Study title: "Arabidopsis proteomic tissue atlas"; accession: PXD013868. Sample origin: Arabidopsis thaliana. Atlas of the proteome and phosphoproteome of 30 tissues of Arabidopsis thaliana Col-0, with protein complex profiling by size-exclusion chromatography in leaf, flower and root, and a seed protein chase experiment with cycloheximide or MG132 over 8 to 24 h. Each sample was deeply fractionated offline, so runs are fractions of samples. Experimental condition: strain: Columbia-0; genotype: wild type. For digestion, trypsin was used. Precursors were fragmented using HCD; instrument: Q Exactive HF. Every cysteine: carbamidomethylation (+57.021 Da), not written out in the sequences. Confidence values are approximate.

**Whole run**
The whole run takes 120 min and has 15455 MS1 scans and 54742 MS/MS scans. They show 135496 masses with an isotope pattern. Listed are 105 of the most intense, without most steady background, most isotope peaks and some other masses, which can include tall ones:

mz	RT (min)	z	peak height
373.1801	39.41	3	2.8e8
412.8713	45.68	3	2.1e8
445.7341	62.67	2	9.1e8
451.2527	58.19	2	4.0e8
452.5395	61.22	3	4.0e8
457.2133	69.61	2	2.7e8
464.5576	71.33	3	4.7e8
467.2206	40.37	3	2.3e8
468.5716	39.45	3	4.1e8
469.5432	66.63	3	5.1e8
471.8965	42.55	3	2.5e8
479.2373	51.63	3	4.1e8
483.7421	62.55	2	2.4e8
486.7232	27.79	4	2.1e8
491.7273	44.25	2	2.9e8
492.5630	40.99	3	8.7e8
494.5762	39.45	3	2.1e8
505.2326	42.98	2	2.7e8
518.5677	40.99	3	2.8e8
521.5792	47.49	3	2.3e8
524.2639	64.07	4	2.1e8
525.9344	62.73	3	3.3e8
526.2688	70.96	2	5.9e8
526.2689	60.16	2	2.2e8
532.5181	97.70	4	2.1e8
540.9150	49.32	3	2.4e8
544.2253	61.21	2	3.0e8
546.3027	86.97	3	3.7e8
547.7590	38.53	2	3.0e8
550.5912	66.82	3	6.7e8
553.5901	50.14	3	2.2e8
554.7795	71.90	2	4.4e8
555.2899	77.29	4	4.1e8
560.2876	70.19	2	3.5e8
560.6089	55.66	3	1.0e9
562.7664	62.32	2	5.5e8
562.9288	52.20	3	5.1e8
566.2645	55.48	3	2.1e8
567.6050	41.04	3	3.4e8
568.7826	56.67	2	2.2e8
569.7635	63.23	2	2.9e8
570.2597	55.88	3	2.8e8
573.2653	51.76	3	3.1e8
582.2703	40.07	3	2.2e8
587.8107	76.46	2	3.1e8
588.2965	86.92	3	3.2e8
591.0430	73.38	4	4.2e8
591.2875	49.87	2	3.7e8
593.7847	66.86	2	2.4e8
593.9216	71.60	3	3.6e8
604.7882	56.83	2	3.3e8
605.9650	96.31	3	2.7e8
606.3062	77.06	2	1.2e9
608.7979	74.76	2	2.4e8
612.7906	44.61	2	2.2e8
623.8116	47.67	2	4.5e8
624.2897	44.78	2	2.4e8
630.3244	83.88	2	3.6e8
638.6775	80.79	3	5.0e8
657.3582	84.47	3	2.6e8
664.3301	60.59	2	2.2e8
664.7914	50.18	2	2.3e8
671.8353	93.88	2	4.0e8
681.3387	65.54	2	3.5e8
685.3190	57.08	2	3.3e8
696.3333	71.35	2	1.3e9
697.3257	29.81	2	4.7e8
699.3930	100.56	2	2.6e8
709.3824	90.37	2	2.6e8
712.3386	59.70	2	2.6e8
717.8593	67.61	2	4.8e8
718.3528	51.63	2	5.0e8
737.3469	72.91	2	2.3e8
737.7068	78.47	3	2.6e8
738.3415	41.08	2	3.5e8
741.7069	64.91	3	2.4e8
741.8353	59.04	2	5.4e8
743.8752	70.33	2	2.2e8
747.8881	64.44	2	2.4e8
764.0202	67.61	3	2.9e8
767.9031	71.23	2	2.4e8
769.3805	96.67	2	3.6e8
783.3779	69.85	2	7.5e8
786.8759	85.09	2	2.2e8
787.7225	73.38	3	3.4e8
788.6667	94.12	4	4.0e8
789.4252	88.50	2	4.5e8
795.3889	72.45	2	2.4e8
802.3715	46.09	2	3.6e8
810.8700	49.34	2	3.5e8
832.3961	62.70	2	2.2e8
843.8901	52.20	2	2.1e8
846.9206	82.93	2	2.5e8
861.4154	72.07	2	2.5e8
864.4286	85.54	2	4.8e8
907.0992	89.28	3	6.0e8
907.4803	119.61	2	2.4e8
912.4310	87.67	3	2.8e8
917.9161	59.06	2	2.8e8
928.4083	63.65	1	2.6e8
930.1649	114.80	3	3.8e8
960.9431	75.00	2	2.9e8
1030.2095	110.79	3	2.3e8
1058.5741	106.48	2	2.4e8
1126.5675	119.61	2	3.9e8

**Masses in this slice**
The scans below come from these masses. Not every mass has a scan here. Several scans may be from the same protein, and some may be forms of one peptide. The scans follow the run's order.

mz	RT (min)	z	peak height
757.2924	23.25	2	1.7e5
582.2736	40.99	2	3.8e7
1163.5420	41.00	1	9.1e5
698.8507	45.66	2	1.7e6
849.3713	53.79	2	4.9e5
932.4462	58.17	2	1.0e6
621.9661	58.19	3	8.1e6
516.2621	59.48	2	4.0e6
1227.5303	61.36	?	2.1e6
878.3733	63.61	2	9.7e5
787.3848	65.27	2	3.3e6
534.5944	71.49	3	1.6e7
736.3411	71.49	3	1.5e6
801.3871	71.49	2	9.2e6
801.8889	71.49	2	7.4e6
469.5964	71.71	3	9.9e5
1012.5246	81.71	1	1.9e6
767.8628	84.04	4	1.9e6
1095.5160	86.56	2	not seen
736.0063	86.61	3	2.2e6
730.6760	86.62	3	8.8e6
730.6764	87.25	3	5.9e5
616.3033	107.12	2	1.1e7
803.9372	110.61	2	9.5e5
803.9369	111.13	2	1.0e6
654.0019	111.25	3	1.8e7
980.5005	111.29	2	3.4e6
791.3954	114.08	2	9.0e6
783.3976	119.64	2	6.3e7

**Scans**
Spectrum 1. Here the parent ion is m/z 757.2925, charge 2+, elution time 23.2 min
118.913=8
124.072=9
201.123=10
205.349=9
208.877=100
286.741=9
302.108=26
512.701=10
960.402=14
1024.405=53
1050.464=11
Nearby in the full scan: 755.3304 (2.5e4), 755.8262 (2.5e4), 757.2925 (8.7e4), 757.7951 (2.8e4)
Peptide candidates: {"SSEDAPVDSM[Oxidation]GCDK": "60%", "something unlisted": "40%"}
Protein: Endonuclease III homolog 1, chloroplastic (NTH1, Q9SIC4), if the peptide is right
Peaks accounted for:
118.913=8 [?]
124.072=9 [?]
201.123=10 [?]
205.349=9 [?]
208.877=100 [?]
286.741=9 [?]
302.108=26 [?]
512.701=10 [y9++]
960.402=14 [y9-CH4SO]
1024.405=53 [y9]
1050.464=11 [?]

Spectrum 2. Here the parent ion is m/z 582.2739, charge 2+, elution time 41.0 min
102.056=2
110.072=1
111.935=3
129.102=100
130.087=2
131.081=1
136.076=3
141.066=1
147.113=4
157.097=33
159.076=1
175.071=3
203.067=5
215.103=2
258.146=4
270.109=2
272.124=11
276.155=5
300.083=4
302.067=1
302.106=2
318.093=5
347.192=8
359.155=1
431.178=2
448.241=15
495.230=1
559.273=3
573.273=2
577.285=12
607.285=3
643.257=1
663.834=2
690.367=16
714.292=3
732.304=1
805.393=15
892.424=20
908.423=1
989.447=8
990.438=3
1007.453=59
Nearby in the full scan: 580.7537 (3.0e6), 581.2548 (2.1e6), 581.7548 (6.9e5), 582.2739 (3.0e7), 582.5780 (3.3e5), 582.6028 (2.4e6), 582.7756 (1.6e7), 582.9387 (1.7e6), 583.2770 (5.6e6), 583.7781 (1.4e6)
Peptide candidates: {"GVDSDLETAEK": "99%"}
Protein: Exocyst subunit Exo70 family protein (AT9943_LOCUS3864, A0A7G2E4G3)
Peaks accounted for:
102.056=2 [immonium E]
110.072=1 [?]
111.935=3 [?]
129.102=100 [a2]
130.087=2 [y1-NH3]
131.081=1 [?]
136.076=3 [?]
141.066=1 [?]
147.113=4 [y1]
157.097=33 [b2]
159.076=1 [?]
175.071=3 [DS-CO internal]
203.067=5 [DS internal]
215.103=2 [VD internal]
258.146=4 [y2-H2O]
270.109=2 [?]
272.124=11 [b3]
276.155=5 [y2]
300.083=4 [DSD-H2O internal]
302.067=1 [?]
302.106=2 [?]
318.093=5 [DSD internal]
347.192=8 [y3]
359.155=1 [b4]
431.178=2 [DSDL internal]
448.241=15 [y4]
495.230=1 [y9-H2O++]
559.273=3 [y5-H2O]
573.273=2 [prec-H2O++]
577.285=12 [y5]
607.285=3 [?]
643.257=1 [?]
663.834=2 [?]
690.367=16 [y6]
714.292=3 [?]
732.304=1 [?]
805.393=15 [y7]
892.424=20 [y8]
908.423=1 [?]
989.447=8 [y9-H2O]
990.438=3 [?]
1007.453=59 [y9]

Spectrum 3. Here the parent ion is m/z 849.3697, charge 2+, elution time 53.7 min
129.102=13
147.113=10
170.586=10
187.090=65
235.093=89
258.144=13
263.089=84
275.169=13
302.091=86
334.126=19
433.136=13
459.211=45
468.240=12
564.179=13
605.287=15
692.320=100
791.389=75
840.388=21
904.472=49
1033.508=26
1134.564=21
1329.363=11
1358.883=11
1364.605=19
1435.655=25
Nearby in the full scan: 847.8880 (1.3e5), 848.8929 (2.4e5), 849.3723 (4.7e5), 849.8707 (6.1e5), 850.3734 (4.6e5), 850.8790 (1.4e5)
Peptide candidates: {"MMADDTELVSNTDQK": "99%"}
Protein: hypothetical protein (AT9943_LOCUS16530, A0A7G2F229)
Peaks accounted for:
129.102=13 [y1-H2O]
147.113=10 [y1]
170.586=10 [?]
187.090=65 [?]
235.093=89 [a2]
258.144=13 [y2-NH3]
263.089=84 [b2]
275.169=13 [y2]
302.091=86 [?]
334.126=19 [b3]
433.136=13 [MADD internal]
459.211=45 [DTEL internal]
468.240=12 [?]
564.179=13 [b5]
605.287=15 [y5]
692.320=100 [y6]
791.389=75 [y7]
840.388=21 [?]
904.472=49 [y8]
1033.508=26 [y9]
1134.564=21 [y10]
1329.363=11 [?]
1358.883=11 [?]
1364.605=19 [y12]
1435.655=25 [y13]

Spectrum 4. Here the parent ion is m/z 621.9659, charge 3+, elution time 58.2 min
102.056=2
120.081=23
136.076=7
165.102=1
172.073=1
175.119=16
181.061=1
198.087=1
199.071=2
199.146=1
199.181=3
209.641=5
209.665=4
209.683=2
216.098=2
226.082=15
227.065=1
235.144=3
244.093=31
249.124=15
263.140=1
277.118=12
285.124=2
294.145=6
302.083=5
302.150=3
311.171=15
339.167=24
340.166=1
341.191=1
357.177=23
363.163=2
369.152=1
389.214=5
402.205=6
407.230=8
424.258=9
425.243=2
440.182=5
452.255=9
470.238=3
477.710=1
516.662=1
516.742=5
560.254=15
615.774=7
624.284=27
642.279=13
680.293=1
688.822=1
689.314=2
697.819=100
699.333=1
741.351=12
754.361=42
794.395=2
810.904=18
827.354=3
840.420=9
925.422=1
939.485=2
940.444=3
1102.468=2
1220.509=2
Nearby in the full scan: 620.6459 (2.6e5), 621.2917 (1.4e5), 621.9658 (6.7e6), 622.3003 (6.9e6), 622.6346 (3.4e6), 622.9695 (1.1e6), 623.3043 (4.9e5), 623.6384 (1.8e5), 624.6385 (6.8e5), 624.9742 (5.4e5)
Peptide candidates: {"ENLIFQSGGDREEVDR": "99%"}
Protein: Exocyst subunit Exo70 family protein (AT9943_LOCUS3864, A0A7G2E4G3)
Peaks accounted for:
102.056=2 [a1]
120.081=23 [immonium F]
136.076=7 [?]
165.102=1 [?]
172.073=1 [?]
175.119=16 [y1]
181.061=1 [?]
198.087=1 [?]
199.071=2 [?]
199.146=1 [?]
199.181=3 [?]
209.641=5 [?]
209.665=4 [?]
209.683=2 [?]
216.098=2 [a2]
226.082=15 [b2-H2O]
227.065=1 [b2-NH3]
235.144=3 [?]
244.093=31 [b2]
249.124=15 [?]
263.140=1 [?]
277.118=12 [?]
285.124=2 [?]
294.145=6 [?]
302.083=5 [?]
302.150=3 [?]
311.171=15 [?]
339.167=24 [b3-H2O]
340.166=1 [?]
341.191=1 [?]
357.177=23 [b3]
363.163=2 [FQS internal]
369.152=1 [?]
389.214=5 [y3]
402.205=6 [y6++]
407.230=8 [?]
424.258=9 [?]
425.243=2 [?]
440.182=5 [?]
452.255=9 [b4-H2O]
470.238=3 [?]
477.710=1 [?]
516.662=1 [?]
516.742=5 [y9++]
560.254=15 [y10++]
615.774=7 [y11-NH3++]
624.284=27 [y11++]
642.279=13 [?]
680.293=1 [?]
688.822=1 [?]
689.314=2 [?]
697.819=100 [y12++]
699.333=1 [?]
741.351=12 [?]
754.361=42 [y13++]
794.395=2 [?]
810.904=18 [y14++]
827.354=3 [?]
840.420=9 [?]
925.422=1 [?]
939.485=2 [?]
940.444=3 [?]
1102.468=2 [y10-NH3]
1220.509=2 [?]
Likely interfering peptide: FEYVNGSQVVVGDEHGK (3+), giving 277.118 (b2), 341.191 (y3), 440.182 (b3), 470.238 (y4), 741.351 (y7), 840.420 (y8), 939.485 (y9)

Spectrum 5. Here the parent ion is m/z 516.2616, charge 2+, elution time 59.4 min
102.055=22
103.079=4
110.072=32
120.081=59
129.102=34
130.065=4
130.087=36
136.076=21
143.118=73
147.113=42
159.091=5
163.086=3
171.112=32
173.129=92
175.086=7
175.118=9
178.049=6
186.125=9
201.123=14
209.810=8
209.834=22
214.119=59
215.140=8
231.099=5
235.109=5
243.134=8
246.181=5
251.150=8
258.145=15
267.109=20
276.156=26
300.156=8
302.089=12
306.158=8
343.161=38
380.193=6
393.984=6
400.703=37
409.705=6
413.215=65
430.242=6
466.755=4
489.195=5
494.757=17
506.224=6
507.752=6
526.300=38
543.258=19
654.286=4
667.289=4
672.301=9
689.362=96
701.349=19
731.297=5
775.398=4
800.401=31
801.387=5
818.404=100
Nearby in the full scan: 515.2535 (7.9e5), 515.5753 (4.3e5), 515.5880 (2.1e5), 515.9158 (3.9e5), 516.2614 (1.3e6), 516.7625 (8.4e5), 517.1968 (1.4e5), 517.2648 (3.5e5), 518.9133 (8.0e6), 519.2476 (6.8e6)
Peptide candidates: {"[Carbamyl]-GLEYLHEK": "85%", "something unlisted": "15%"}
Protein: Receptor-like cytoplasmic kinase 1 (CARK1, Q9LUT0) (or a close relative)
Peaks accounted for:
102.055=22 [immonium E]
103.079=4 [?]
110.072=32 [immonium H]
120.081=59 [?]
129.102=34 [y1-H2O]
130.065=4 [?]
130.087=36 [y1-NH3]
136.076=21 [immonium Y]
143.118=73 [?]
147.113=42 [y1]
159.091=5 [?]
163.086=3 [?]
171.112=32 [?]
173.129=92 [?]
175.086=7 [?]
175.118=9 [?]
178.049=6 [?]
186.125=9 [a2]
201.123=14 [?]
209.810=8 [?]
209.834=22 [?]
214.119=59 [b2]
215.140=8 [LE-CO internal]
231.099=5 [?]
235.109=5 [?]
243.134=8 [LE internal]
246.181=5 [?]
251.150=8 [LH internal]
258.145=15 [y2-H2O]
267.109=20 [HE internal]
276.156=26 [y2]
300.156=8 [?]
302.089=12 [?]
306.158=8 [?]
343.161=38 [b3]
380.193=6 [LHE internal]
393.984=6 [?]
400.703=37 [y6-H2O++]
409.705=6 [y6++]
413.215=65 [y3]
430.242=6 [?]
466.755=4 [?]
489.195=5 [?]
494.757=17 [?]
506.224=6 [b4]
507.752=6 [prec-NH3++]
526.300=38 [y4]
543.258=19 [EYLH internal]
654.286=4 [?]
667.289=4 [?]
672.301=9 [?]
689.362=96 [y5]
701.349=19 [?]
731.297=5 [?]
775.398=4 [?]
800.401=31 [y6-H2O]
801.387=5 [y6-NH3]
818.404=100 [y6]

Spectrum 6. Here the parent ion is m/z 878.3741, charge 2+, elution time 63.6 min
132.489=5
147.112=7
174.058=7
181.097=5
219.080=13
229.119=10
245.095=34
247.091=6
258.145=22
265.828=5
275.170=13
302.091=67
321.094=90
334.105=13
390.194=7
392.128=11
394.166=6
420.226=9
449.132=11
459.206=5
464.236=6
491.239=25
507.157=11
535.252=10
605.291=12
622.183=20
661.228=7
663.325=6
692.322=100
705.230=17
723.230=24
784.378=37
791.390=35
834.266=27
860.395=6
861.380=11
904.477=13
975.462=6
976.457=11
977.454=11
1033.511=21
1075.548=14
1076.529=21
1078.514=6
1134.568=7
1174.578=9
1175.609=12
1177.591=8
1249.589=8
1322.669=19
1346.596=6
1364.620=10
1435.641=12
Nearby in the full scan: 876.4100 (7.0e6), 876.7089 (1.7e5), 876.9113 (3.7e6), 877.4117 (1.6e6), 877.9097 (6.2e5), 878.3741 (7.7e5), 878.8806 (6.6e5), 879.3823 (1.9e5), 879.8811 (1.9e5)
Against scan 3, the neutral mass is about 58.01 Da heavier. Recurring here: that scan's y5, y6, y7, y8, y9, y10, y12 and y13. Shifted by that mass: scan 3's b2 to 321.094, b3 to 392.128, b5 to 622.183.
Peptide candidates: {"[Acetyl]-MM[Oxidation]ADDTELVSNTDQK": "90%", "[Acetyl]-M[Oxidation]MADDTELVSNTDQK": "5%"}
Protein: hypothetical protein (AT9943_LOCUS16530, A0A7G2F229)
Peaks accounted for, assuming the first:
132.489=5 [?]
147.112=7 [y1]
174.058=7 [b1]
181.097=5 [?]
219.080=13 [M[Oxidation]A internal]
229.119=10 [?]
245.095=34 [?]
247.091=6 [?]
258.145=22 [y2-NH3]
265.828=5 [?]
275.170=13 [y2]
302.091=67 [?]
321.094=90 [b2]
334.105=13 [M[Oxidation]AD internal]
390.194=7 [y3]
392.128=11 [b3]
394.166=6 [?]
420.226=9 [?]
449.132=11 [M[Oxidation]ADD internal]
459.206=5 [DTEL internal]
464.236=6 [?]
491.239=25 [y4]
507.157=11 [b4]
535.252=10 [?]
605.291=12 [y5]
622.183=20 [b5]
661.228=7 [?]
663.325=6 [?]
692.322=100 [y6]
705.230=17 [b6-H2O]
723.230=24 [b6]
784.378=37 [?]
791.390=35 [y7]
834.266=27 [b7-H2O]
860.395=6 [?]
861.380=11 [?]
904.477=13 [y8]
975.462=6 [?]
976.457=11 [?]
977.454=11 [?]
1033.511=21 [y9]
1075.548=14 [?]
1076.529=21 [?]
1078.514=6 [?]
1134.568=7 [y10]
1174.578=9 [?]
1175.609=12 [?]
1177.591=8 [?]
1249.589=8 [y11]
1322.669=19 [?]
1346.596=6 [y12-H2O]
1364.620=10 [y12]
1435.641=12 [y13]

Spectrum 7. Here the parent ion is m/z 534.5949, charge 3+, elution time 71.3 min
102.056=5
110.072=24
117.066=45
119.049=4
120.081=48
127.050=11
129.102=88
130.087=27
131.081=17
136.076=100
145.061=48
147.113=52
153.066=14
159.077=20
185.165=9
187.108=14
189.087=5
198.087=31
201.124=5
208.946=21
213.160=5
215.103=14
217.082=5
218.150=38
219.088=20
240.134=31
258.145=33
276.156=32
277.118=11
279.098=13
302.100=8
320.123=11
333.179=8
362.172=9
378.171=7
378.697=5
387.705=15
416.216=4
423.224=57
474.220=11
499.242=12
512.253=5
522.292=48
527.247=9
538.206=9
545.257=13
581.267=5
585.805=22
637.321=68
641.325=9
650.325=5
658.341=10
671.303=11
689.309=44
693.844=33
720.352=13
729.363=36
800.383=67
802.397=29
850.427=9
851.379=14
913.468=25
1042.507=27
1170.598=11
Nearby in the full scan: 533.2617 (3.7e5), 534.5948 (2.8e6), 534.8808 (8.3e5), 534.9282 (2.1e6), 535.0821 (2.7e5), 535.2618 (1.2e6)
Peptide candidates: {"GSASEKEIYDVFEK": "99%"}
Protein: hypothetical protein (AT9943_LOCUS16530, A0A7G2F229)
Peaks accounted for:
102.056=5 [immonium E]
110.072=24 [?]
117.066=45 [a2]
119.049=4 [?]
120.081=48 [immonium F]
127.050=11 [b2-H2O]
129.102=88 [y1-H2O]
130.087=27 [y1-NH3]
131.081=17 [SA-CO internal]
136.076=100 [immonium Y]
145.061=48 [b2]
147.113=52 [y1]
153.066=14 [?]
159.077=20 [SA internal]
185.165=9 [?]
187.108=14 [DV-CO internal]
189.087=5 [SE-CO internal]
198.087=31 [b3-H2O]
201.124=5 [?]
208.946=21 [?]
213.160=5 [?]
215.103=14 [DV internal]
217.082=5 [SE internal]
218.150=38 [?]
219.088=20 [?]
240.134=31 [?]
258.145=33 [y2-H2O]
276.156=32 [y2]
277.118=11 [FE internal]
279.098=13 [YD internal]
302.100=8 [?]
320.123=11 [?]
333.179=8 [?]
362.172=9 [DVF internal]
378.171=7 [?]
378.697=5 [?]
387.705=15 [?]
416.216=4 [ASEK internal]
423.224=57 [y3]
474.220=11 [SEKE internal]
499.242=12 [?]
512.253=5 [?]
522.292=48 [y4]
527.247=9 [?]
538.206=9 [?]
545.257=13 [?]
581.267=5 [?]
585.805=22 [y9++]
637.321=68 [y5]
641.325=9 [y10-H2O++]
650.325=5 [y10++]
658.341=10 [?]
671.303=11 [b7-H2O]
689.309=44 [b7]
693.844=33 [y11++]
720.352=13 [y12-H2O++]
729.363=36 [y12++]
800.383=67 [y6]
802.397=29 [b8]
850.427=9 [?]
851.379=14 [?]
913.468=25 [y7]
1042.507=27 [y8]
1170.598=11 [y9]

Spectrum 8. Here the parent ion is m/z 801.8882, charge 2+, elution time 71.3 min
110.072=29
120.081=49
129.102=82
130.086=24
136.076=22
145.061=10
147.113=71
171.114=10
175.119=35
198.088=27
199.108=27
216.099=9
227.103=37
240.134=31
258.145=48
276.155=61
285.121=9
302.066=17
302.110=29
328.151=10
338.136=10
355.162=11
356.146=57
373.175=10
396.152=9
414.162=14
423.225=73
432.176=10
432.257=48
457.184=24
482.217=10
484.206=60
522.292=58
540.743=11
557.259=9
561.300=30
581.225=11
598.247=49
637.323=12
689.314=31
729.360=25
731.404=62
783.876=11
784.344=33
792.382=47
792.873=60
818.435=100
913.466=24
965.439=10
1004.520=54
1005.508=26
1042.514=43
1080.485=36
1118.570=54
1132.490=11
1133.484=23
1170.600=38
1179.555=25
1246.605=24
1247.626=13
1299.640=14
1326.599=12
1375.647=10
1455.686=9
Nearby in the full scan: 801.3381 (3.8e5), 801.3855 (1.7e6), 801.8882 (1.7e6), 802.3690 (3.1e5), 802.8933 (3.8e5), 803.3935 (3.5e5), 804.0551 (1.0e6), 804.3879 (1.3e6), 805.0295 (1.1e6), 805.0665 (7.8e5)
Peptide candidates: {"GSASEKEIYDVFEK picked at isotope +1": "99%"}
Protein: hypothetical protein (AT9943_LOCUS16530, A0A7G2F229)
Peaks accounted for:
110.072=29 [?]
120.081=49 [immonium F]
129.102=82 [y1-H2O]
130.086=24 [y1-NH3]
136.076=22 [immonium Y]
145.061=10 [b2]
147.113=71 [y1]
171.114=10 [?]
175.119=35 [?]
198.088=27 [b3-H2O]
199.108=27 [?]
216.099=9 [b3]
227.103=37 [?]
240.134=31 [?]
258.145=48 [y2-H2O]
276.155=61 [y2]
285.121=9 [b4-H2O]
302.066=17 [?]
302.110=29 [?]
328.151=10 [?]
338.136=10 [?]
355.162=11 [?]
356.146=57 [?]
373.175=10 [?]
396.152=9 [?]
414.162=14 [b5-H2O]
423.225=73 [y3]
432.176=10 [b5]
432.257=48 [?]
457.184=24 [?]
482.217=10 [?]
484.206=60 [?]
522.292=58 [y4]
540.743=11 [b10++]
557.259=9 [?]
561.300=30 [?]
581.225=11 [?]
598.247=49 [?]
637.323=12 [y5]
689.314=31 [b7]
729.360=25 [y12++]
731.404=62 [?]
783.876=11 [?]
784.344=33 [?]
792.382=47 [prec-H2O++]
792.873=60 [prec-NH3++]
818.435=100 [?]
913.466=24 [y7]
965.439=10 [b9]
1004.520=54 [?]
1005.508=26 [?]
1042.514=43 [y8]
1080.485=36 [b10]
1118.570=54 [?]
1132.490=11 [?]
1133.484=23 [?]
1170.600=38 [y9]
1179.555=25 [b11]
1246.605=24 [?]
1247.626=13 [?]
1299.640=14 [y10]
1326.599=12 [b12]
1375.647=10 [?]
1455.686=9 [b13]

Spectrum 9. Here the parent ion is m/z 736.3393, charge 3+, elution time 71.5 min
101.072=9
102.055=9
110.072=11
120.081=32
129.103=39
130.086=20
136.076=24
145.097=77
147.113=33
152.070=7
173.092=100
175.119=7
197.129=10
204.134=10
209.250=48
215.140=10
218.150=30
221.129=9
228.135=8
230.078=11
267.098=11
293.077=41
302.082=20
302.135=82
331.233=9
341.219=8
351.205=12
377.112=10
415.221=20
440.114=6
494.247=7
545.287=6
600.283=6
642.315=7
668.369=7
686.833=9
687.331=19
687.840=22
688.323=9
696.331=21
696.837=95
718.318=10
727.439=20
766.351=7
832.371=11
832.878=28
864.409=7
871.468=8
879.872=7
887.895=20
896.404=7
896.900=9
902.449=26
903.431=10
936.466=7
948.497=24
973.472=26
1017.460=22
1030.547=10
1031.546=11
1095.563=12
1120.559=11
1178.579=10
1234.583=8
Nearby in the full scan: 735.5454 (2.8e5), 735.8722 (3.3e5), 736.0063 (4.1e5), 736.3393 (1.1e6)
Peptide candidates: {"TAELQDNAENFASM[Oxidation]AHELAK picked at isotope +1": "98%"}
Protein: Transducin family protein / WD-40 repeat family protein (TMS, Q9FFF8)
Peaks accounted for:
101.072=9 [immonium Q]
102.055=9 [immonium E]
110.072=11 [immonium H]
120.081=32 [immonium F]
129.103=39 [y1-H2O]
130.086=20 [y1-NH3]
136.076=24 [?]
145.097=77 [a2]
147.113=33 [y1]
152.070=7 [?]
173.092=100 [b2]
175.119=7 [?]
197.129=10 [?]
204.134=10 [?]
209.250=48 [?]
215.140=10 [?]
218.150=30 [y2]
221.129=9 [?]
228.135=8 [?]
230.078=11 [DN internal]
267.098=11 [?]
293.077=41 [?]
302.082=20 [?]
302.135=82 [b3]
331.233=9 [y3]
341.219=8 [?]
351.205=12 [?]
377.112=10 [?]
415.221=20 [b4]
440.114=6 [?]
494.247=7 [?]
545.287=6 [?]
600.283=6 [?]
642.315=7 [?]
668.369=7 [y6]
686.833=9 [?]
687.331=19 [?]
687.840=22 [?]
688.323=9 [?]
696.331=21 [?]
696.837=95 [?]
718.318=10 [?]
727.439=20 [?]
766.351=7 [y14-NH3++]
832.371=11 [y15++]
832.878=28 [y15++ isotope]
864.409=7 [?]
871.468=8 [?]
879.872=7 [?]
887.895=20 [y16-NH3++]
896.404=7 [y16++]
896.900=9 [y16++ isotope]
902.449=26 [y8]
903.431=10 [?]
936.466=7 [?]
948.497=24 [?]
973.472=26 [y9]
1017.460=22 [y18++]
1030.547=10 [?]
1031.546=11 [?]
1095.563=12 [?]
1120.559=11 [y10]
1178.579=10 [?]
1234.583=8 [y11]

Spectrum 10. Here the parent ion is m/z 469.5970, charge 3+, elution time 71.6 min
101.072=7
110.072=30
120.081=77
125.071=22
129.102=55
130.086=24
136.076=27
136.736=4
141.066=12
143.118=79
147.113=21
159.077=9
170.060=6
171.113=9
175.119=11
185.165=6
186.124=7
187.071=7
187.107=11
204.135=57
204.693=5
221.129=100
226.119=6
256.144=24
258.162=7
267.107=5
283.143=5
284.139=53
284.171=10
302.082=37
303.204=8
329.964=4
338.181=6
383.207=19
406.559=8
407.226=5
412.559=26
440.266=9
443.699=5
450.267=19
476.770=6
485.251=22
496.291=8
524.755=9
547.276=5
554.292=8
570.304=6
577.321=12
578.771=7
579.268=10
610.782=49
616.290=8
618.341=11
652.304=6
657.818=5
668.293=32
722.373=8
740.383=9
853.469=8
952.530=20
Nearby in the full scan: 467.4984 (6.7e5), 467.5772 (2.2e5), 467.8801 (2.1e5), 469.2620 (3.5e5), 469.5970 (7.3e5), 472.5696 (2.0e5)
Peptide candidates: {"GLPWVLYHGVHK picked at isotope +1": "99%"}
Protein: 5'-methylthioadenosine nucleosidase (MTN1, Q9T0I8)
Peaks accounted for:
101.072=7 [?]
110.072=30 [immonium H]
120.081=77 [?]
125.071=22 [?]
129.102=55 [y1-H2O]
130.086=24 [y1-NH3]
136.076=27 [immonium Y]
136.736=4 [?]
141.066=12 [?]
143.118=79 [a2]
147.113=21 [y1]
159.077=9 [?]
170.060=6 [?]
171.113=9 [b2]
175.119=11 [?]
185.165=6 [?]
186.124=7 [?]
187.071=7 [?]
187.107=11 [?]
204.135=57 [?]
204.693=5 [?]
221.129=100 [?]
226.119=6 [?]
256.144=24 [?]
258.162=7 [?]
267.107=5 [?]
283.143=5 [?]
284.139=53 [?]
284.171=10 [y2]
302.082=37 [?]
303.204=8 [?]
329.964=4 [?]
338.181=6 [?]
383.207=19 [PWV internal]
406.559=8 [?]
407.226=5 [?]
412.559=26 [y10+++]
440.266=9 [y4]
443.699=5 [?]
450.267=19 [?]
476.770=6 [y8++]
485.251=22 [?]
496.291=8 [LPWV internal]
524.755=9 [?]
547.276=5 [?]
554.292=8 [?]
570.304=6 [?]
577.321=12 [y5]
578.771=7 [?]
579.268=10 [?]
610.782=49 [?]
616.290=8 [?]
618.341=11 [y10++]
652.304=6 [?]
657.818=5 [?]
668.293=32 [?]
722.373=8 [?]
740.383=9 [y6]
853.469=8 [y7]
952.530=20 [y8]

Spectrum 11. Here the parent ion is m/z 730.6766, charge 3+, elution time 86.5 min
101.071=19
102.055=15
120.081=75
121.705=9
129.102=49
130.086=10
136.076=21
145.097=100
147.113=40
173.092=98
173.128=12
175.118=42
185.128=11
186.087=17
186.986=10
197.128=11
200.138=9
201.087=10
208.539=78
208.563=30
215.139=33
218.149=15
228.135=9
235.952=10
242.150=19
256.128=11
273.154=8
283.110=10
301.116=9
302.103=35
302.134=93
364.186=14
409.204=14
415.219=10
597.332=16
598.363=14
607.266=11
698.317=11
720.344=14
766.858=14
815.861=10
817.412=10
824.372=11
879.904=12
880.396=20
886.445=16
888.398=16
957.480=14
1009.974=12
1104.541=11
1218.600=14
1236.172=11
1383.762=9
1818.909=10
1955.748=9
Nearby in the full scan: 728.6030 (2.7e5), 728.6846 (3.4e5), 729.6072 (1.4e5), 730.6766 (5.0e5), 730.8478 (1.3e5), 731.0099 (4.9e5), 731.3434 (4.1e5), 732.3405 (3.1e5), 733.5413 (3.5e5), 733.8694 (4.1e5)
Peptide candidates: {"TAELQDNAENFASMAHELAK": "99%"}
Protein: Transducin family protein / WD-40 repeat family protein (TMS, Q9FFF8)
Peaks accounted for:
101.071=19 [immonium Q]
102.055=15 [immonium E]
120.081=75 [immonium F]
121.705=9 [?]
129.102=49 [y1-H2O]
130.086=10 [y1-NH3]
136.076=21 [?]
145.097=100 [a2]
147.113=40 [y1]
173.092=98 [b2]
173.128=12 [?]
175.118=42 [?]
185.128=11 [LA internal]
186.087=17 [NA internal]
186.986=10 [?]
197.128=11 [?]
200.138=9 [y2-H2O]
201.087=10 [AE internal]
208.539=78 [?]
208.563=30 [?]
215.139=33 [?]
218.149=15 [y2]
228.135=9 [?]
235.952=10 [?]
242.150=19 [LQ internal]
256.128=11 [?]
273.154=8 [?]
283.110=10 [?]
301.116=9 [DNA internal]
302.103=35 [?]
302.134=93 [b3]
364.186=14 [?]
409.204=14 [?]
415.219=10 [b4]
597.332=16 [y5]
598.363=14 [?]
607.266=11 [?]
698.317=11 [?]
720.344=14 [?]
766.858=14 [y14++]
815.861=10 [y15-NH3++]
817.412=10 [?]
824.372=11 [y15++]
879.904=12 [?]
880.396=20 [?]
886.445=16 [y8]
888.398=16 [y16++]
957.480=14 [y9]
1009.974=12 [?]
1104.541=11 [y10]
1218.600=14 [y11]
1236.172=11 [?]
1383.762=9 [?]
1818.909=10 [?]
1955.748=9 [?]

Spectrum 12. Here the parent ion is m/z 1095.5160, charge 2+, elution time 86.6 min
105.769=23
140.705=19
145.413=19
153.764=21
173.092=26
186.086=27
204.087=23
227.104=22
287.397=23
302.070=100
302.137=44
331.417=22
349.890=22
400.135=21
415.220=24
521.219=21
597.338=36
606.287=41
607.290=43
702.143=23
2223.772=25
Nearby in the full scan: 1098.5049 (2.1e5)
The same neutral mass as scan 11, in a different charge state and at about the same time. Shared peaks include that scan's b2, b3, b4 and y5.
Peptide candidates: {"TAELQDNAENFASMAHELAK": "60%", "something unlisted": "40%"}
Protein: Transducin family protein / WD-40 repeat family protein (TMS, Q9FFF8), if the peptide is right
Peaks accounted for:
105.769=23 [?]
140.705=19 [?]
145.413=19 [?]
153.764=21 [?]
173.092=26 [b2]
186.086=27 [?]
204.087=23 [?]
227.104=22 [?]
287.397=23 [?]
302.070=100 [?]
302.137=44 [b3]
331.417=22 [?]
349.890=22 [?]
400.135=21 [?]
415.220=24 [b4]
521.219=21 [?]
597.338=36 [y5]
606.287=41 [?]
607.290=43 [?]
702.143=23 [?]
2223.772=25 [?]

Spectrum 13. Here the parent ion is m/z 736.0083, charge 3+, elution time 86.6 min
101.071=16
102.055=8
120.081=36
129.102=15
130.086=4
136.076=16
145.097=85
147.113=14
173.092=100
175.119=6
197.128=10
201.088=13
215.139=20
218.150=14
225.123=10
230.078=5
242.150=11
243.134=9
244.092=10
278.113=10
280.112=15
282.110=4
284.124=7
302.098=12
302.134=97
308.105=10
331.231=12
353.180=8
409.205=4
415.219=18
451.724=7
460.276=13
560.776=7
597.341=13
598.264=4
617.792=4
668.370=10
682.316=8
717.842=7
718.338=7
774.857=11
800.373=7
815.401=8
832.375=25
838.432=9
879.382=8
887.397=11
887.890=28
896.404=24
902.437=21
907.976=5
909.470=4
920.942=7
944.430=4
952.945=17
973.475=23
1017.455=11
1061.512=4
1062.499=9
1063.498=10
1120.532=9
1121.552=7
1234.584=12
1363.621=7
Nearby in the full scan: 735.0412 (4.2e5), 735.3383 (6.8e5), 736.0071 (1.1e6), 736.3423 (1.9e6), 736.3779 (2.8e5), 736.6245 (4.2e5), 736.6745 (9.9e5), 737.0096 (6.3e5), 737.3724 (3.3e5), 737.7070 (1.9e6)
Against scan 11, this peptide measures about 16.00 Da heavier. The peaks in common include that scan's b2, b3, b4, y1, y2 and y5. Moved by the same mass, divided by the ion's charge: scan 11's y8 to 902.437, y9 to 973.475, y10 to 1120.532, y11 to 1234.584, y14++ to 774.857.
Peptide candidates: {"TAELQDNAENFASM[Oxidation]AHELAK": "99%"}
Protein: Transducin family protein / WD-40 repeat family protein (TMS, Q9FFF8)
Peaks accounted for:
101.071=16 [immonium Q]
102.055=8 [immonium E]
120.081=36 [immonium F]
129.102=15 [y1-H2O]
130.086=4 [y1-NH3]
136.076=16 [?]
145.097=85 [a2]
147.113=14 [y1]
173.092=100 [b2]
175.119=6 [?]
197.128=10 [?]
201.088=13 [AE internal]
215.139=20 [EL-CO internal]
218.150=14 [y2]
225.123=10 [EL-H2O internal]
230.078=5 [DN internal]
242.150=11 [LQ internal]
243.134=9 [EL internal]
244.092=10 [QD internal]
278.113=10 [?]
280.112=15 [?]
282.110=4 [?]
284.124=7 [b3-H2O]
302.098=12 [?]
302.134=97 [b3]
308.105=10 [?]
331.231=12 [y3]
353.180=8 [?]
409.205=4 [?]
415.219=18 [b4]
451.724=7 [y8++]
460.276=13 [y4]
560.776=7 [y10++]
597.341=13 [y5]
598.264=4 [?]
617.792=4 [y11++]
668.370=10 [y6]
682.316=8 [y12++]
717.842=7 [y13++]
718.338=7 [y13++ isotope]
774.857=11 [y14++]
800.373=7 [y15-CH4SO++]
815.401=8 [y7]
832.375=25 [y15++]
838.432=9 [?]
879.382=8 [?]
887.397=11 [y16-H2O++]
887.890=28 [y16-NH3++]
896.404=24 [y16++]
902.437=21 [y8]
907.976=5 [?]
909.470=4 [y9-CH4SO]
920.942=7 [y17-CH4SO++]
944.430=4 [y17-NH3++]
952.945=17 [y17++]
973.475=23 [y9]
1017.455=11 [y18++]
1061.512=4 [?]
1062.499=9 [?]
1063.498=10 [?]
1120.532=9 [y10]
1121.552=7 [?]
1234.584=12 [y11]
1363.621=7 [y12]

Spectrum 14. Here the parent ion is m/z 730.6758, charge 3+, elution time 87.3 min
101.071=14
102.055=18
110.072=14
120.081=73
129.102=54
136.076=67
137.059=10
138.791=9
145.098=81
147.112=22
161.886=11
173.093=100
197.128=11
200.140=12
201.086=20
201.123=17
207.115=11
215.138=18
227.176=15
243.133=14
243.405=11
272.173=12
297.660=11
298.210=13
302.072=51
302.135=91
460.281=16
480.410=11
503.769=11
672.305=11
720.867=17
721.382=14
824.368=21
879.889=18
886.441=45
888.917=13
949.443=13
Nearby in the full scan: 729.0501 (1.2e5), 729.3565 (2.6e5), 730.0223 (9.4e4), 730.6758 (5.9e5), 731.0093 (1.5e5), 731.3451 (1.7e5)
The same precursor as scan 11. Shared peaks include that scan's b2, b3, y1, y8 and y15++.
Peptide candidates: {"TAELQDNAENFASMAHELAK": "90%"}
Protein: Transducin family protein / WD-40 repeat family protein (TMS, Q9FFF8)
Peaks accounted for:
101.071=14 [immonium Q]
102.055=18 [immonium E]
110.072=14 [immonium H]
120.081=73 [immonium F]
129.102=54 [y1-H2O]
136.076=67 [?]
137.059=10 [?]
138.791=9 [?]
145.098=81 [a2]
147.112=22 [y1]
161.886=11 [?]
173.093=100 [b2]
197.128=11 [?]
200.140=12 [y2-H2O]
201.086=20 [AE internal]
201.123=17 [y2-NH3]
207.115=11 [?]
215.138=18 [EL-CO internal]
227.176=15 [?]
243.133=14 [EL internal]
243.405=11 [?]
272.173=12 [?]
297.660=11 [?]
298.210=13 [?]
302.072=51 [?]
302.135=91 [b3]
460.281=16 [y4]
480.410=11 [?]
503.769=11 [?]
672.305=11 [?]
720.867=17 [?]
721.382=14 [?]
824.368=21 [y15++]
879.889=18 [y16-NH3++]
886.441=45 [y8]
888.917=13 [?]
949.443=13 [?]

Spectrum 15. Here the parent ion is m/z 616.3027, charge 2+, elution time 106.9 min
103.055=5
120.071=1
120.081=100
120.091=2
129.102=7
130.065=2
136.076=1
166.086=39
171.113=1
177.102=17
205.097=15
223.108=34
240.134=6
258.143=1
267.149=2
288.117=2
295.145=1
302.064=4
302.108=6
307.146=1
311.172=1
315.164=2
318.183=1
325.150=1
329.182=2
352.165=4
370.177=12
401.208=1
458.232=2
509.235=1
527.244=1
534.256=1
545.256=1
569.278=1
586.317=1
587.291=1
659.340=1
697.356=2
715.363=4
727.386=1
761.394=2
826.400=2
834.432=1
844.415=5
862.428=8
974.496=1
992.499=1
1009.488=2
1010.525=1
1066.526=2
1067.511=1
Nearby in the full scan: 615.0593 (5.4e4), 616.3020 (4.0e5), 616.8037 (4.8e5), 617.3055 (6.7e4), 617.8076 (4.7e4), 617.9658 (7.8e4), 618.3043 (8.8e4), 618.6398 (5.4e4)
Peptide candidates: {"EKASEIGFFGF": "50%", "EKASELGFFGF": "50%"}
Protein: Translocon Sec61/SecY plug domain-containing protein (AN1_LOCUS2975, A0A654EF34)
Peaks accounted for, assuming the first:
103.055=5 [?]
120.071=1 [?]
120.081=100 [immonium F]
120.091=2 [?]
129.102=7 [?]
130.065=2 [?]
136.076=1 [?]
166.086=39 [y1]
171.113=1 [IG internal]
177.102=17 [?]
205.097=15 [y2-H2O]
223.108=34 [y2]
240.134=6 [b2-H2O]
258.143=1 [b2]
267.149=2 [FF-CO internal]
288.117=2 [ASE internal]
295.145=1 [FF internal]
302.064=4 [?]
302.108=6 [?]
307.146=1 [?]
311.172=1 [b3-H2O]
315.164=2 [?]
318.183=1 [IGF internal]
325.150=1 [?]
329.182=2 [b3]
352.165=4 [y3-H2O]
370.177=12 [y3]
401.208=1 [?]
458.232=2 [?]
509.235=1 [?]
527.244=1 [b5-H2O]
534.256=1 [?]
545.256=1 [b5]
569.278=1 [?]
586.317=1 [?]
587.291=1 [?]
659.340=1 [?]
697.356=2 [b7-H2O]
715.363=4 [b7]
727.386=1 [?]
761.394=2 [?]
826.400=2 [?]
834.432=1 [a8]
844.415=5 [b8-H2O]
862.428=8 [b8]
974.496=1 [?]
992.499=1 [?]
1009.488=2 [b9]
1010.525=1 [?]
1066.526=2 [b10]
1067.511=1 [?]

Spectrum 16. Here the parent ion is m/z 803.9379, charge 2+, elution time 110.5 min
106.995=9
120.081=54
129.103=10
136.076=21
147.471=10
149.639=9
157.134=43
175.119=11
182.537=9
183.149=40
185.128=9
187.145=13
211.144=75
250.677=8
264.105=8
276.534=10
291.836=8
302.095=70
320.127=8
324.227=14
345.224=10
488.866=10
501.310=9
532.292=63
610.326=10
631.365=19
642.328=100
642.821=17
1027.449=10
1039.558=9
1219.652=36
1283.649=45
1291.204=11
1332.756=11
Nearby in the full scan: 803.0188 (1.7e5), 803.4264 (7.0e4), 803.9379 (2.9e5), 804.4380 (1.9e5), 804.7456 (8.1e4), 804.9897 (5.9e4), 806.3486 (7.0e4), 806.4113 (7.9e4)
Peptide candidates: {"IPIPM[Oxidation]FDLYGVGLR": "90%"}
Protein: 5'-methylthioadenosine nucleosidase (MTN1, Q9T0I8)
Peaks accounted for:
106.995=9 [?]
120.081=54 [immonium F]
129.103=10 [?]
136.076=21 [immonium Y]
147.471=10 [?]
149.639=9 [?]
157.134=43 [?]
175.119=11 [y1]
182.537=9 [?]
183.149=40 [a2]
185.128=9 [?]
187.145=13 [?]
211.144=75 [b2]
250.677=8 [?]
264.105=8 [?]
276.534=10 [?]
291.836=8 [?]
302.095=70 [?]
320.127=8 [?]
324.227=14 [b3]
345.224=10 [y3]
488.866=10 [?]
501.310=9 [y5]
532.292=63 [?]
610.326=10 [y11-CH4SO++]
631.365=19 [?]
642.328=100 [y11++]
642.821=17 [?]
1027.449=10 [?]
1039.558=9 [y9]
1219.652=36 [y11-CH4SO]
1283.649=45 [y11]
1291.204=11 [?]
1332.756=11 [?]

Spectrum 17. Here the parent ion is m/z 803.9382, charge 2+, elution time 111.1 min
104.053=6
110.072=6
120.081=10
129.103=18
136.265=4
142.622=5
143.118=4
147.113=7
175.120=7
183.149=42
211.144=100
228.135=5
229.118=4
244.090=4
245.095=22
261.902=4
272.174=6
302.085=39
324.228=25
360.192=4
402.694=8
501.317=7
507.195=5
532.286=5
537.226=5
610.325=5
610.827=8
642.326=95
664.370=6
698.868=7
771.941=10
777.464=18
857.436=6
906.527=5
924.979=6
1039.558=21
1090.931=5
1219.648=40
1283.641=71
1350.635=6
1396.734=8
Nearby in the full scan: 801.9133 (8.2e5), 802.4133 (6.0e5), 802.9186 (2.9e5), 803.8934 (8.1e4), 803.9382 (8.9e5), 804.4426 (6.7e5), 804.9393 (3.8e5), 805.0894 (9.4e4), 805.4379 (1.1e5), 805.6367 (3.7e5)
Same precursor as scan 16. Recurring here: scan 16's b2, b3, y1, y5, y9, y11 and y11++.
Peptide candidates: {"IPIPM[Oxidation]FDLYGVGLR": "99%"}
Protein: 5'-methylthioadenosine nucleosidase (MTN1, Q9T0I8)
Peaks accounted for:
104.053=6 [immonium M]
110.072=6 [?]
120.081=10 [immonium F]
129.103=18 [?]
136.265=4 [?]
142.622=5 [?]
143.118=4 [?]
147.113=7 [?]
175.120=7 [y1]
183.149=42 [a2]
211.144=100 [b2]
228.135=5 [?]
229.118=4 [DL internal]
244.090=4 [?]
245.095=22 [PM[Oxidation] internal]
261.902=4 [?]
272.174=6 [?]
302.085=39 [?]
324.228=25 [b3]
360.192=4 [?]
402.694=8 [?]
501.317=7 [y5]
507.195=5 [?]
532.286=5 [?]
537.226=5 [?]
610.325=5 [y11-CH4SO++]
610.827=8 [y11-CH4SO++ isotope]
642.326=95 [y11++]
664.370=6 [y6]
698.868=7 [y12++]
771.941=10 [prec-CH4SO++]
777.464=18 [y7]
857.436=6 [?]
906.527=5 [?]
924.979=6 [?]
1039.558=21 [y9]
1090.931=5 [?]
1219.648=40 [y11-CH4SO]
1283.641=71 [y11]
1350.635=6 [?]
1396.734=8 [y12]

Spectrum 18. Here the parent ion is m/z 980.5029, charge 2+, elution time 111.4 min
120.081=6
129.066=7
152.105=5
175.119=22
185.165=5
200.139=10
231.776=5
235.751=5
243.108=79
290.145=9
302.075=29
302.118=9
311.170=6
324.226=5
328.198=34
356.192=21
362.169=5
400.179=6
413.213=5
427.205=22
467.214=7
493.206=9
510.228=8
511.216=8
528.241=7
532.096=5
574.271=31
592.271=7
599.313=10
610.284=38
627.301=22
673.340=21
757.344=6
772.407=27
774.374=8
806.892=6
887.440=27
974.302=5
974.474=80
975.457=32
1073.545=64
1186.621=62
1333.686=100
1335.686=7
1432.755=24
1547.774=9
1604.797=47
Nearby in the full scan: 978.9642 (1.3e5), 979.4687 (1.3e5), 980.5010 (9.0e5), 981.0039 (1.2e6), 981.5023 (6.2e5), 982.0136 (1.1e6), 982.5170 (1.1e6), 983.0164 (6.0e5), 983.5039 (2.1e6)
Peptide candidates: {"GANIGDVFLVSDVVFHDR": "99%"}
Protein: 5'-methylthioadenosine nucleosidase (MTN1, Q9T0I8)
Peaks accounted for:
120.081=6 [immonium F]
129.066=7 [b2]
152.105=5 [?]
175.119=22 [y1]
185.165=5 [?]
200.139=10 [?]
231.776=5 [?]
235.751=5 [?]
243.108=79 [b3]
290.145=9 [y2]
302.075=29 [?]
302.118=9 [?]
311.170=6 [?]
324.226=5 [?]
328.198=34 [a4]
356.192=21 [b4]
362.169=5 [DVF internal]
400.179=6 [NIGD internal]
413.213=5 [b5]
427.205=22 [y3]
467.214=7 [?]
493.206=9 [?]
510.228=8 [b6-H2O]
511.216=8 [b6-NH3]
528.241=7 [b6]
532.096=5 [?]
574.271=31 [y4]
592.271=7 [?]
599.313=10 [a7]
610.284=38 [b7-NH3]
627.301=22 [b7]
673.340=21 [y5]
757.344=6 [b8-NH3]
772.407=27 [y6]
774.374=8 [b8]
806.892=6 [?]
887.440=27 [y7]
974.302=5 [?]
974.474=80 [y8]
975.457=32 [?]
1073.545=64 [?]
1186.621=62 [y10]
1333.686=100 [y11]
1335.686=7 [?]
1432.755=24 [y12]
1547.774=9 [y13]
1604.797=47 [y14]

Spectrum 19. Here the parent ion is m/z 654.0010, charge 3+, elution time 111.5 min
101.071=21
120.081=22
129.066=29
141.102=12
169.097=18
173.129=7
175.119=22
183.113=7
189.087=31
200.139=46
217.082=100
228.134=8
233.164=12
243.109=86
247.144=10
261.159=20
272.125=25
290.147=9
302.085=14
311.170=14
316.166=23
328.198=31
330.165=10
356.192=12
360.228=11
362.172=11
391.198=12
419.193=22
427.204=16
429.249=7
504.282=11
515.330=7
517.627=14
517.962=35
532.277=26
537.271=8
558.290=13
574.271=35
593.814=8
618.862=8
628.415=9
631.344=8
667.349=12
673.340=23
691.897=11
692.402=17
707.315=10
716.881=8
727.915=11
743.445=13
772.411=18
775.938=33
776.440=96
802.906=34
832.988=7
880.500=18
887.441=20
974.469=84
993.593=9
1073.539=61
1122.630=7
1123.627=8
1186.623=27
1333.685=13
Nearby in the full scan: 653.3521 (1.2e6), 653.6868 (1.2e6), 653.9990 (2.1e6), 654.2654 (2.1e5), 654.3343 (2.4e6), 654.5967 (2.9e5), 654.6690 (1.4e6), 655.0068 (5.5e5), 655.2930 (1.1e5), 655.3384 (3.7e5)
The same neutral mass as scan 18, at another charge and at about the same time. Recurring here: scan 18's y3, y4, y5, y6, y7, y8, y10 and y11.
Peptide candidates: {"GANIGDVFLVSDVVFHDR": "99%"}
Protein: 5'-methylthioadenosine nucleosidase (MTN1, Q9T0I8)
Peaks accounted for:
101.071=21 [a2]
120.081=22 [immonium F]
129.066=29 [b2]
141.102=12 [?]
169.097=18 [?]
173.129=7 [?]
175.119=22 [y1]
183.113=7 [?]
189.087=31 [?]
200.139=46 [NI-CO internal]
217.082=100 [?]
228.134=8 [NI internal]
233.164=12 [FL-CO internal]
243.109=86 [b3]
247.144=10 [VF internal]
261.159=20 [FL internal]
272.125=25 [GDV internal]
290.147=9 [y2]
302.085=14 [?]
311.170=14 [?]
316.166=23 [?]
328.198=31 [a4]
330.165=10 [?]
356.192=12 [b4]
360.228=11 [VFL internal]
362.172=11 [DVF internal]
391.198=12 [?]
419.193=22 [GDVF internal]
427.204=16 [y3]
429.249=7 [?]
504.282=11 [?]
515.330=7 [?]
517.627=14 [?]
517.962=35 [?]
532.277=26 [?]
537.271=8 [y9++]
558.290=13 [?]
574.271=35 [y4]
593.814=8 [y10++]
618.862=8 [?]
628.415=9 [?]
631.344=8 [?]
667.349=12 [y11++]
673.340=23 [y5]
691.897=11 [?]
692.402=17 [?]
707.315=10 [?]
716.881=8 [y12++]
727.915=11 [?]
743.445=13 [?]
772.411=18 [y6]
775.938=33 [?]
776.440=96 [?]
802.906=34 [y14++]
832.988=7 [?]
880.500=18 [?]
887.441=20 [y7]
974.469=84 [y8]
993.593=9 [?]
1073.539=61 [y9]
1122.630=7 [?]
1123.627=8 [?]
1186.623=27 [y10]
1333.685=13 [y11]

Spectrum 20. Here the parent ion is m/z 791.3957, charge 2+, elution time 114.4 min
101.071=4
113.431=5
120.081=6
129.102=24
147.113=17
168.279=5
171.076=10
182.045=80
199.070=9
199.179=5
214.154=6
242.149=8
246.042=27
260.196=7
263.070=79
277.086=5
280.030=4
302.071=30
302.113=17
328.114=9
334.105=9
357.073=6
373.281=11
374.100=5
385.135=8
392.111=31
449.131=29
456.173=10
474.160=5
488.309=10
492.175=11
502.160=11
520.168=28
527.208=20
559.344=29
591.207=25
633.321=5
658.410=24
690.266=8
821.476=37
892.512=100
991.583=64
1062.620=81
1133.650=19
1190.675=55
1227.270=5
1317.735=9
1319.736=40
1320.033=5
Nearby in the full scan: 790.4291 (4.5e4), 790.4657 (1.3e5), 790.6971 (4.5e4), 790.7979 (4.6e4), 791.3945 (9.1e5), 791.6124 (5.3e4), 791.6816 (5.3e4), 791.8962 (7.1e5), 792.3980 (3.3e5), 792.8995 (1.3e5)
Peptide candidates: {"DM[Oxidation]EGAAVAYVADLLK": "99%"}
Protein: 5'-methylthioadenosine nucleosidase (MTN1, Q9T0I8)
Peaks accounted for:
101.071=4 [?]
113.431=5 [?]
120.081=6 [?]
129.102=24 [y1-H2O]
147.113=17 [y1]
168.279=5 [?]
171.076=10 [?]
182.045=80 [?]
199.070=9 [b2-CH4SO]
199.179=5 [?]
214.154=6 [?]
242.149=8 [AAV internal]
246.042=27 [?]
260.196=7 [y2]
263.070=79 [b2]
277.086=5 [M[Oxidation]E internal]
280.030=4 [?]
302.071=30 [?]
302.113=17 [?]
328.114=9 [b3-CH4SO]
334.105=9 [M[Oxidation]EG internal]
357.073=6 [?]
373.281=11 [y3]
374.100=5 [b3-H2O]
385.135=8 [b4-CH4SO]
392.111=31 [b3]
449.131=29 [b4]
456.173=10 [b5-CH4SO]
474.160=5 [?]
488.309=10 [y4]
492.175=11 [a5]
502.160=11 [b5-H2O]
520.168=28 [b5]
527.208=20 [b6-CH4SO]
559.344=29 [y5]
591.207=25 [b6]
633.321=5 [?]
658.410=24 [y6]
690.266=8 [?]
821.476=37 [y7]
892.512=100 [y8]
991.583=64 [y9]
1062.620=81 [y10]
1133.650=19 [y11]
1190.675=55 [y12]
1227.270=5 [?]
1317.735=9 [?]
1319.736=40 [?]
1320.033=5 [?]

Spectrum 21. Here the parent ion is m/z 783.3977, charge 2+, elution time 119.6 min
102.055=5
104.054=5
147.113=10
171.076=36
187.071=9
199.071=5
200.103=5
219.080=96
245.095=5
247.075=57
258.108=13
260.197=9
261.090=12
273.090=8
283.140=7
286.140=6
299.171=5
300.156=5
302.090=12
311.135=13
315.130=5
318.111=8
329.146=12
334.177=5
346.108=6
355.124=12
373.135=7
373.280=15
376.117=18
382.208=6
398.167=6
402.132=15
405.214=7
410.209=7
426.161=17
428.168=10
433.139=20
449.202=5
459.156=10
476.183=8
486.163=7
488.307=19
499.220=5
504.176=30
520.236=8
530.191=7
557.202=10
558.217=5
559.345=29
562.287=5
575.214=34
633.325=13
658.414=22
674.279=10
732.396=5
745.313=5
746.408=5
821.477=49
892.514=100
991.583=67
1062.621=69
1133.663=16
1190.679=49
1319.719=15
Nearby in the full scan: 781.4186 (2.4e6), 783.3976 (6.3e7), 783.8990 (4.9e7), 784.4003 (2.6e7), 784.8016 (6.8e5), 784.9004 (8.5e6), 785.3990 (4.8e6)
Against scan 20, this peptide measures about 16.00 Da lighter. Shared peaks include scan 20's y5, y6, y7, y8, y9, y10, y11 and y12. Shifted by that mass: that scan's b2 to 247.075, b3 to 376.117, b4 to 433.139, b5 to 504.176, b6 to 575.214.
Peptide candidates: {"DMEGAAVAYVADLLK": "99%"}
Protein: 5'-methylthioadenosine nucleosidase (MTN1, Q9T0I8)
Peaks accounted for:
102.055=5 [immonium E]
104.054=5 [immonium M]
147.113=10 [y1]
171.076=36 [?]
187.071=9 [EG internal]
199.071=5 [?]
200.103=5 [GAA internal]
219.080=96 [a2]
245.095=5 [?]
247.075=57 [b2]
258.108=13 [EGA internal]
260.197=9 [y2]
261.090=12 [ME internal]
273.090=8 [?]
283.140=7 [?]
286.140=6 [VAD internal]
299.171=5 [GAAV internal]
300.156=5 [ADL internal]
302.090=12 [?]
311.135=13 [?]
315.130=5 [?]
318.111=8 [MEG internal]
329.146=12 [EGAA internal]
334.177=5 [VAY internal]
346.108=6 [?]
355.124=12 [?]
373.135=7 [?]
373.280=15 [y3]
376.117=18 [b3]
382.208=6 [?]
398.167=6 [?]
402.132=15 [?]
405.214=7 [AVAY internal]
410.209=7 [?]
426.161=17 [?]
428.168=10 [?]
433.139=20 [b4]
449.202=5 [YVAD internal]
459.156=10 [?]
476.183=8 [a5]
486.163=7 [b5-H2O]
488.307=19 [y4]
499.220=5 [?]
504.176=30 [b5]
520.236=8 [?]
530.191=7 [?]
557.202=10 [b6-H2O]
558.217=5 [?]
559.345=29 [y5]
562.287=5 [?]
575.214=34 [b6]
633.325=13 [?]
658.414=22 [y6]
674.279=10 [b7]
732.396=5 [?]
745.313=5 [b8]
746.408=5 [?]
821.477=49 [y7]
892.514=100 [y8]
991.583=67 [y9]
1062.621=69 [y10]
1133.663=16 [y11]
1190.679=49 [y12]
1319.719=15 [y13]

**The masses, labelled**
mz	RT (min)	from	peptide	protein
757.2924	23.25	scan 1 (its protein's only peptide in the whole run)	SSEDAPVDSM[Oxidation]GCDK (uncertain)	NTH1, if the peptide is right (rests on one peptide)
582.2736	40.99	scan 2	GVDSDLETAEK	Exocyst subunit Exo70 family protein (A0A7G2E4G3)
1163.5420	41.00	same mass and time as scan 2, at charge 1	GVDSDLETAEK	Exocyst subunit Exo70 family protein (A0A7G2E4G3)
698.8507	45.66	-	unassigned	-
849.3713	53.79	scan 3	MMADDTELVSNTDQK	hypothetical protein (A0A7G2F229)
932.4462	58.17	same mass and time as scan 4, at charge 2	ENLIFQSGGDREEVDR	Exocyst subunit Exo70 family protein (A0A7G2E4G3)
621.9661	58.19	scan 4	ENLIFQSGGDREEVDR	Exocyst subunit Exo70 family protein (A0A7G2E4G3)
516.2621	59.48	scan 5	[Carbamyl]-GLEYLHEK	CARK1 (or a close relative)
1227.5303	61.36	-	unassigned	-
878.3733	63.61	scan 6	[Acetyl]-MM[Oxidation]ADDTELVSNTDQK (site uncertain)	hypothetical protein (A0A7G2F229)
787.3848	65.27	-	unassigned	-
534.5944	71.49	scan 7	GSASEKEIYDVFEK	hypothetical protein (A0A7G2F229)
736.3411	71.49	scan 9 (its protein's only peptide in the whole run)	TAELQDNAENFASM[Oxidation]AHELAK picked at isotope +1	TMS (rests on one peptide)
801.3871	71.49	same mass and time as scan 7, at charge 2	GSASEKEIYDVFEK	hypothetical protein (A0A7G2F229)
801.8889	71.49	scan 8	GSASEKEIYDVFEK picked at isotope +1	hypothetical protein (A0A7G2F229)
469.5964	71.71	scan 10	GLPWVLYHGVHK picked at isotope +1	MTN1
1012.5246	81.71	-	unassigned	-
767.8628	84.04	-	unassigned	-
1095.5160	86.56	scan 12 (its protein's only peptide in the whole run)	TAELQDNAENFASMAHELAK (uncertain)	TMS, if the peptide is right (rests on one peptide)
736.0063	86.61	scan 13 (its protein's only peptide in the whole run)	TAELQDNAENFASM[Oxidation]AHELAK	TMS (rests on one peptide)
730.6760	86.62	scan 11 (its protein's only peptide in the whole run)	TAELQDNAENFASMAHELAK	TMS (rests on one peptide)
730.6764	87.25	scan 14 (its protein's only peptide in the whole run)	TAELQDNAENFASMAHELAK	TMS (rests on one peptide)
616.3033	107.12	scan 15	EKASEIGFFGF (I or L uncertain)	Translocon Sec61/SecY plug domain-containing protein (A0A654EF34)
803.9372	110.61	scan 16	IPIPM[Oxidation]FDLYGVGLR	MTN1
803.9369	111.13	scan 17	IPIPM[Oxidation]FDLYGVGLR	MTN1
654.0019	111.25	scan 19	GANIGDVFLVSDVVFHDR	MTN1
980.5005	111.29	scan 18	GANIGDVFLVSDVVFHDR	MTN1
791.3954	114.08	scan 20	DM[Oxidation]EGAAVAYVADLLK	MTN1
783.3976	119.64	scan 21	DMEGAAVAYVADLLK	MTN1

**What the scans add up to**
- Scans 2 and 4: 2 peptides of Exocyst subunit Exo70 family protein (AT9943_LOCUS3864, A0A7G2E4G3). These scans cover residues 27-37 and 52-67 of its 641 residues.
- Scans 3, 6, 7 and 8: 2 peptides of hypothetical protein (AT9943_LOCUS16530, A0A7G2F229). These scans cover residues 1-15 and 376-389 of its 828 residues.
- Scans 10, 16, 17, 18, 19, 20 and 21: 4 peptides of 5'-methylthioadenosine nucleosidase (MTN1, Q9T0I8). These scans cover residues 59-70, 124-141, 143-156 and 200-214 of its 267 residues.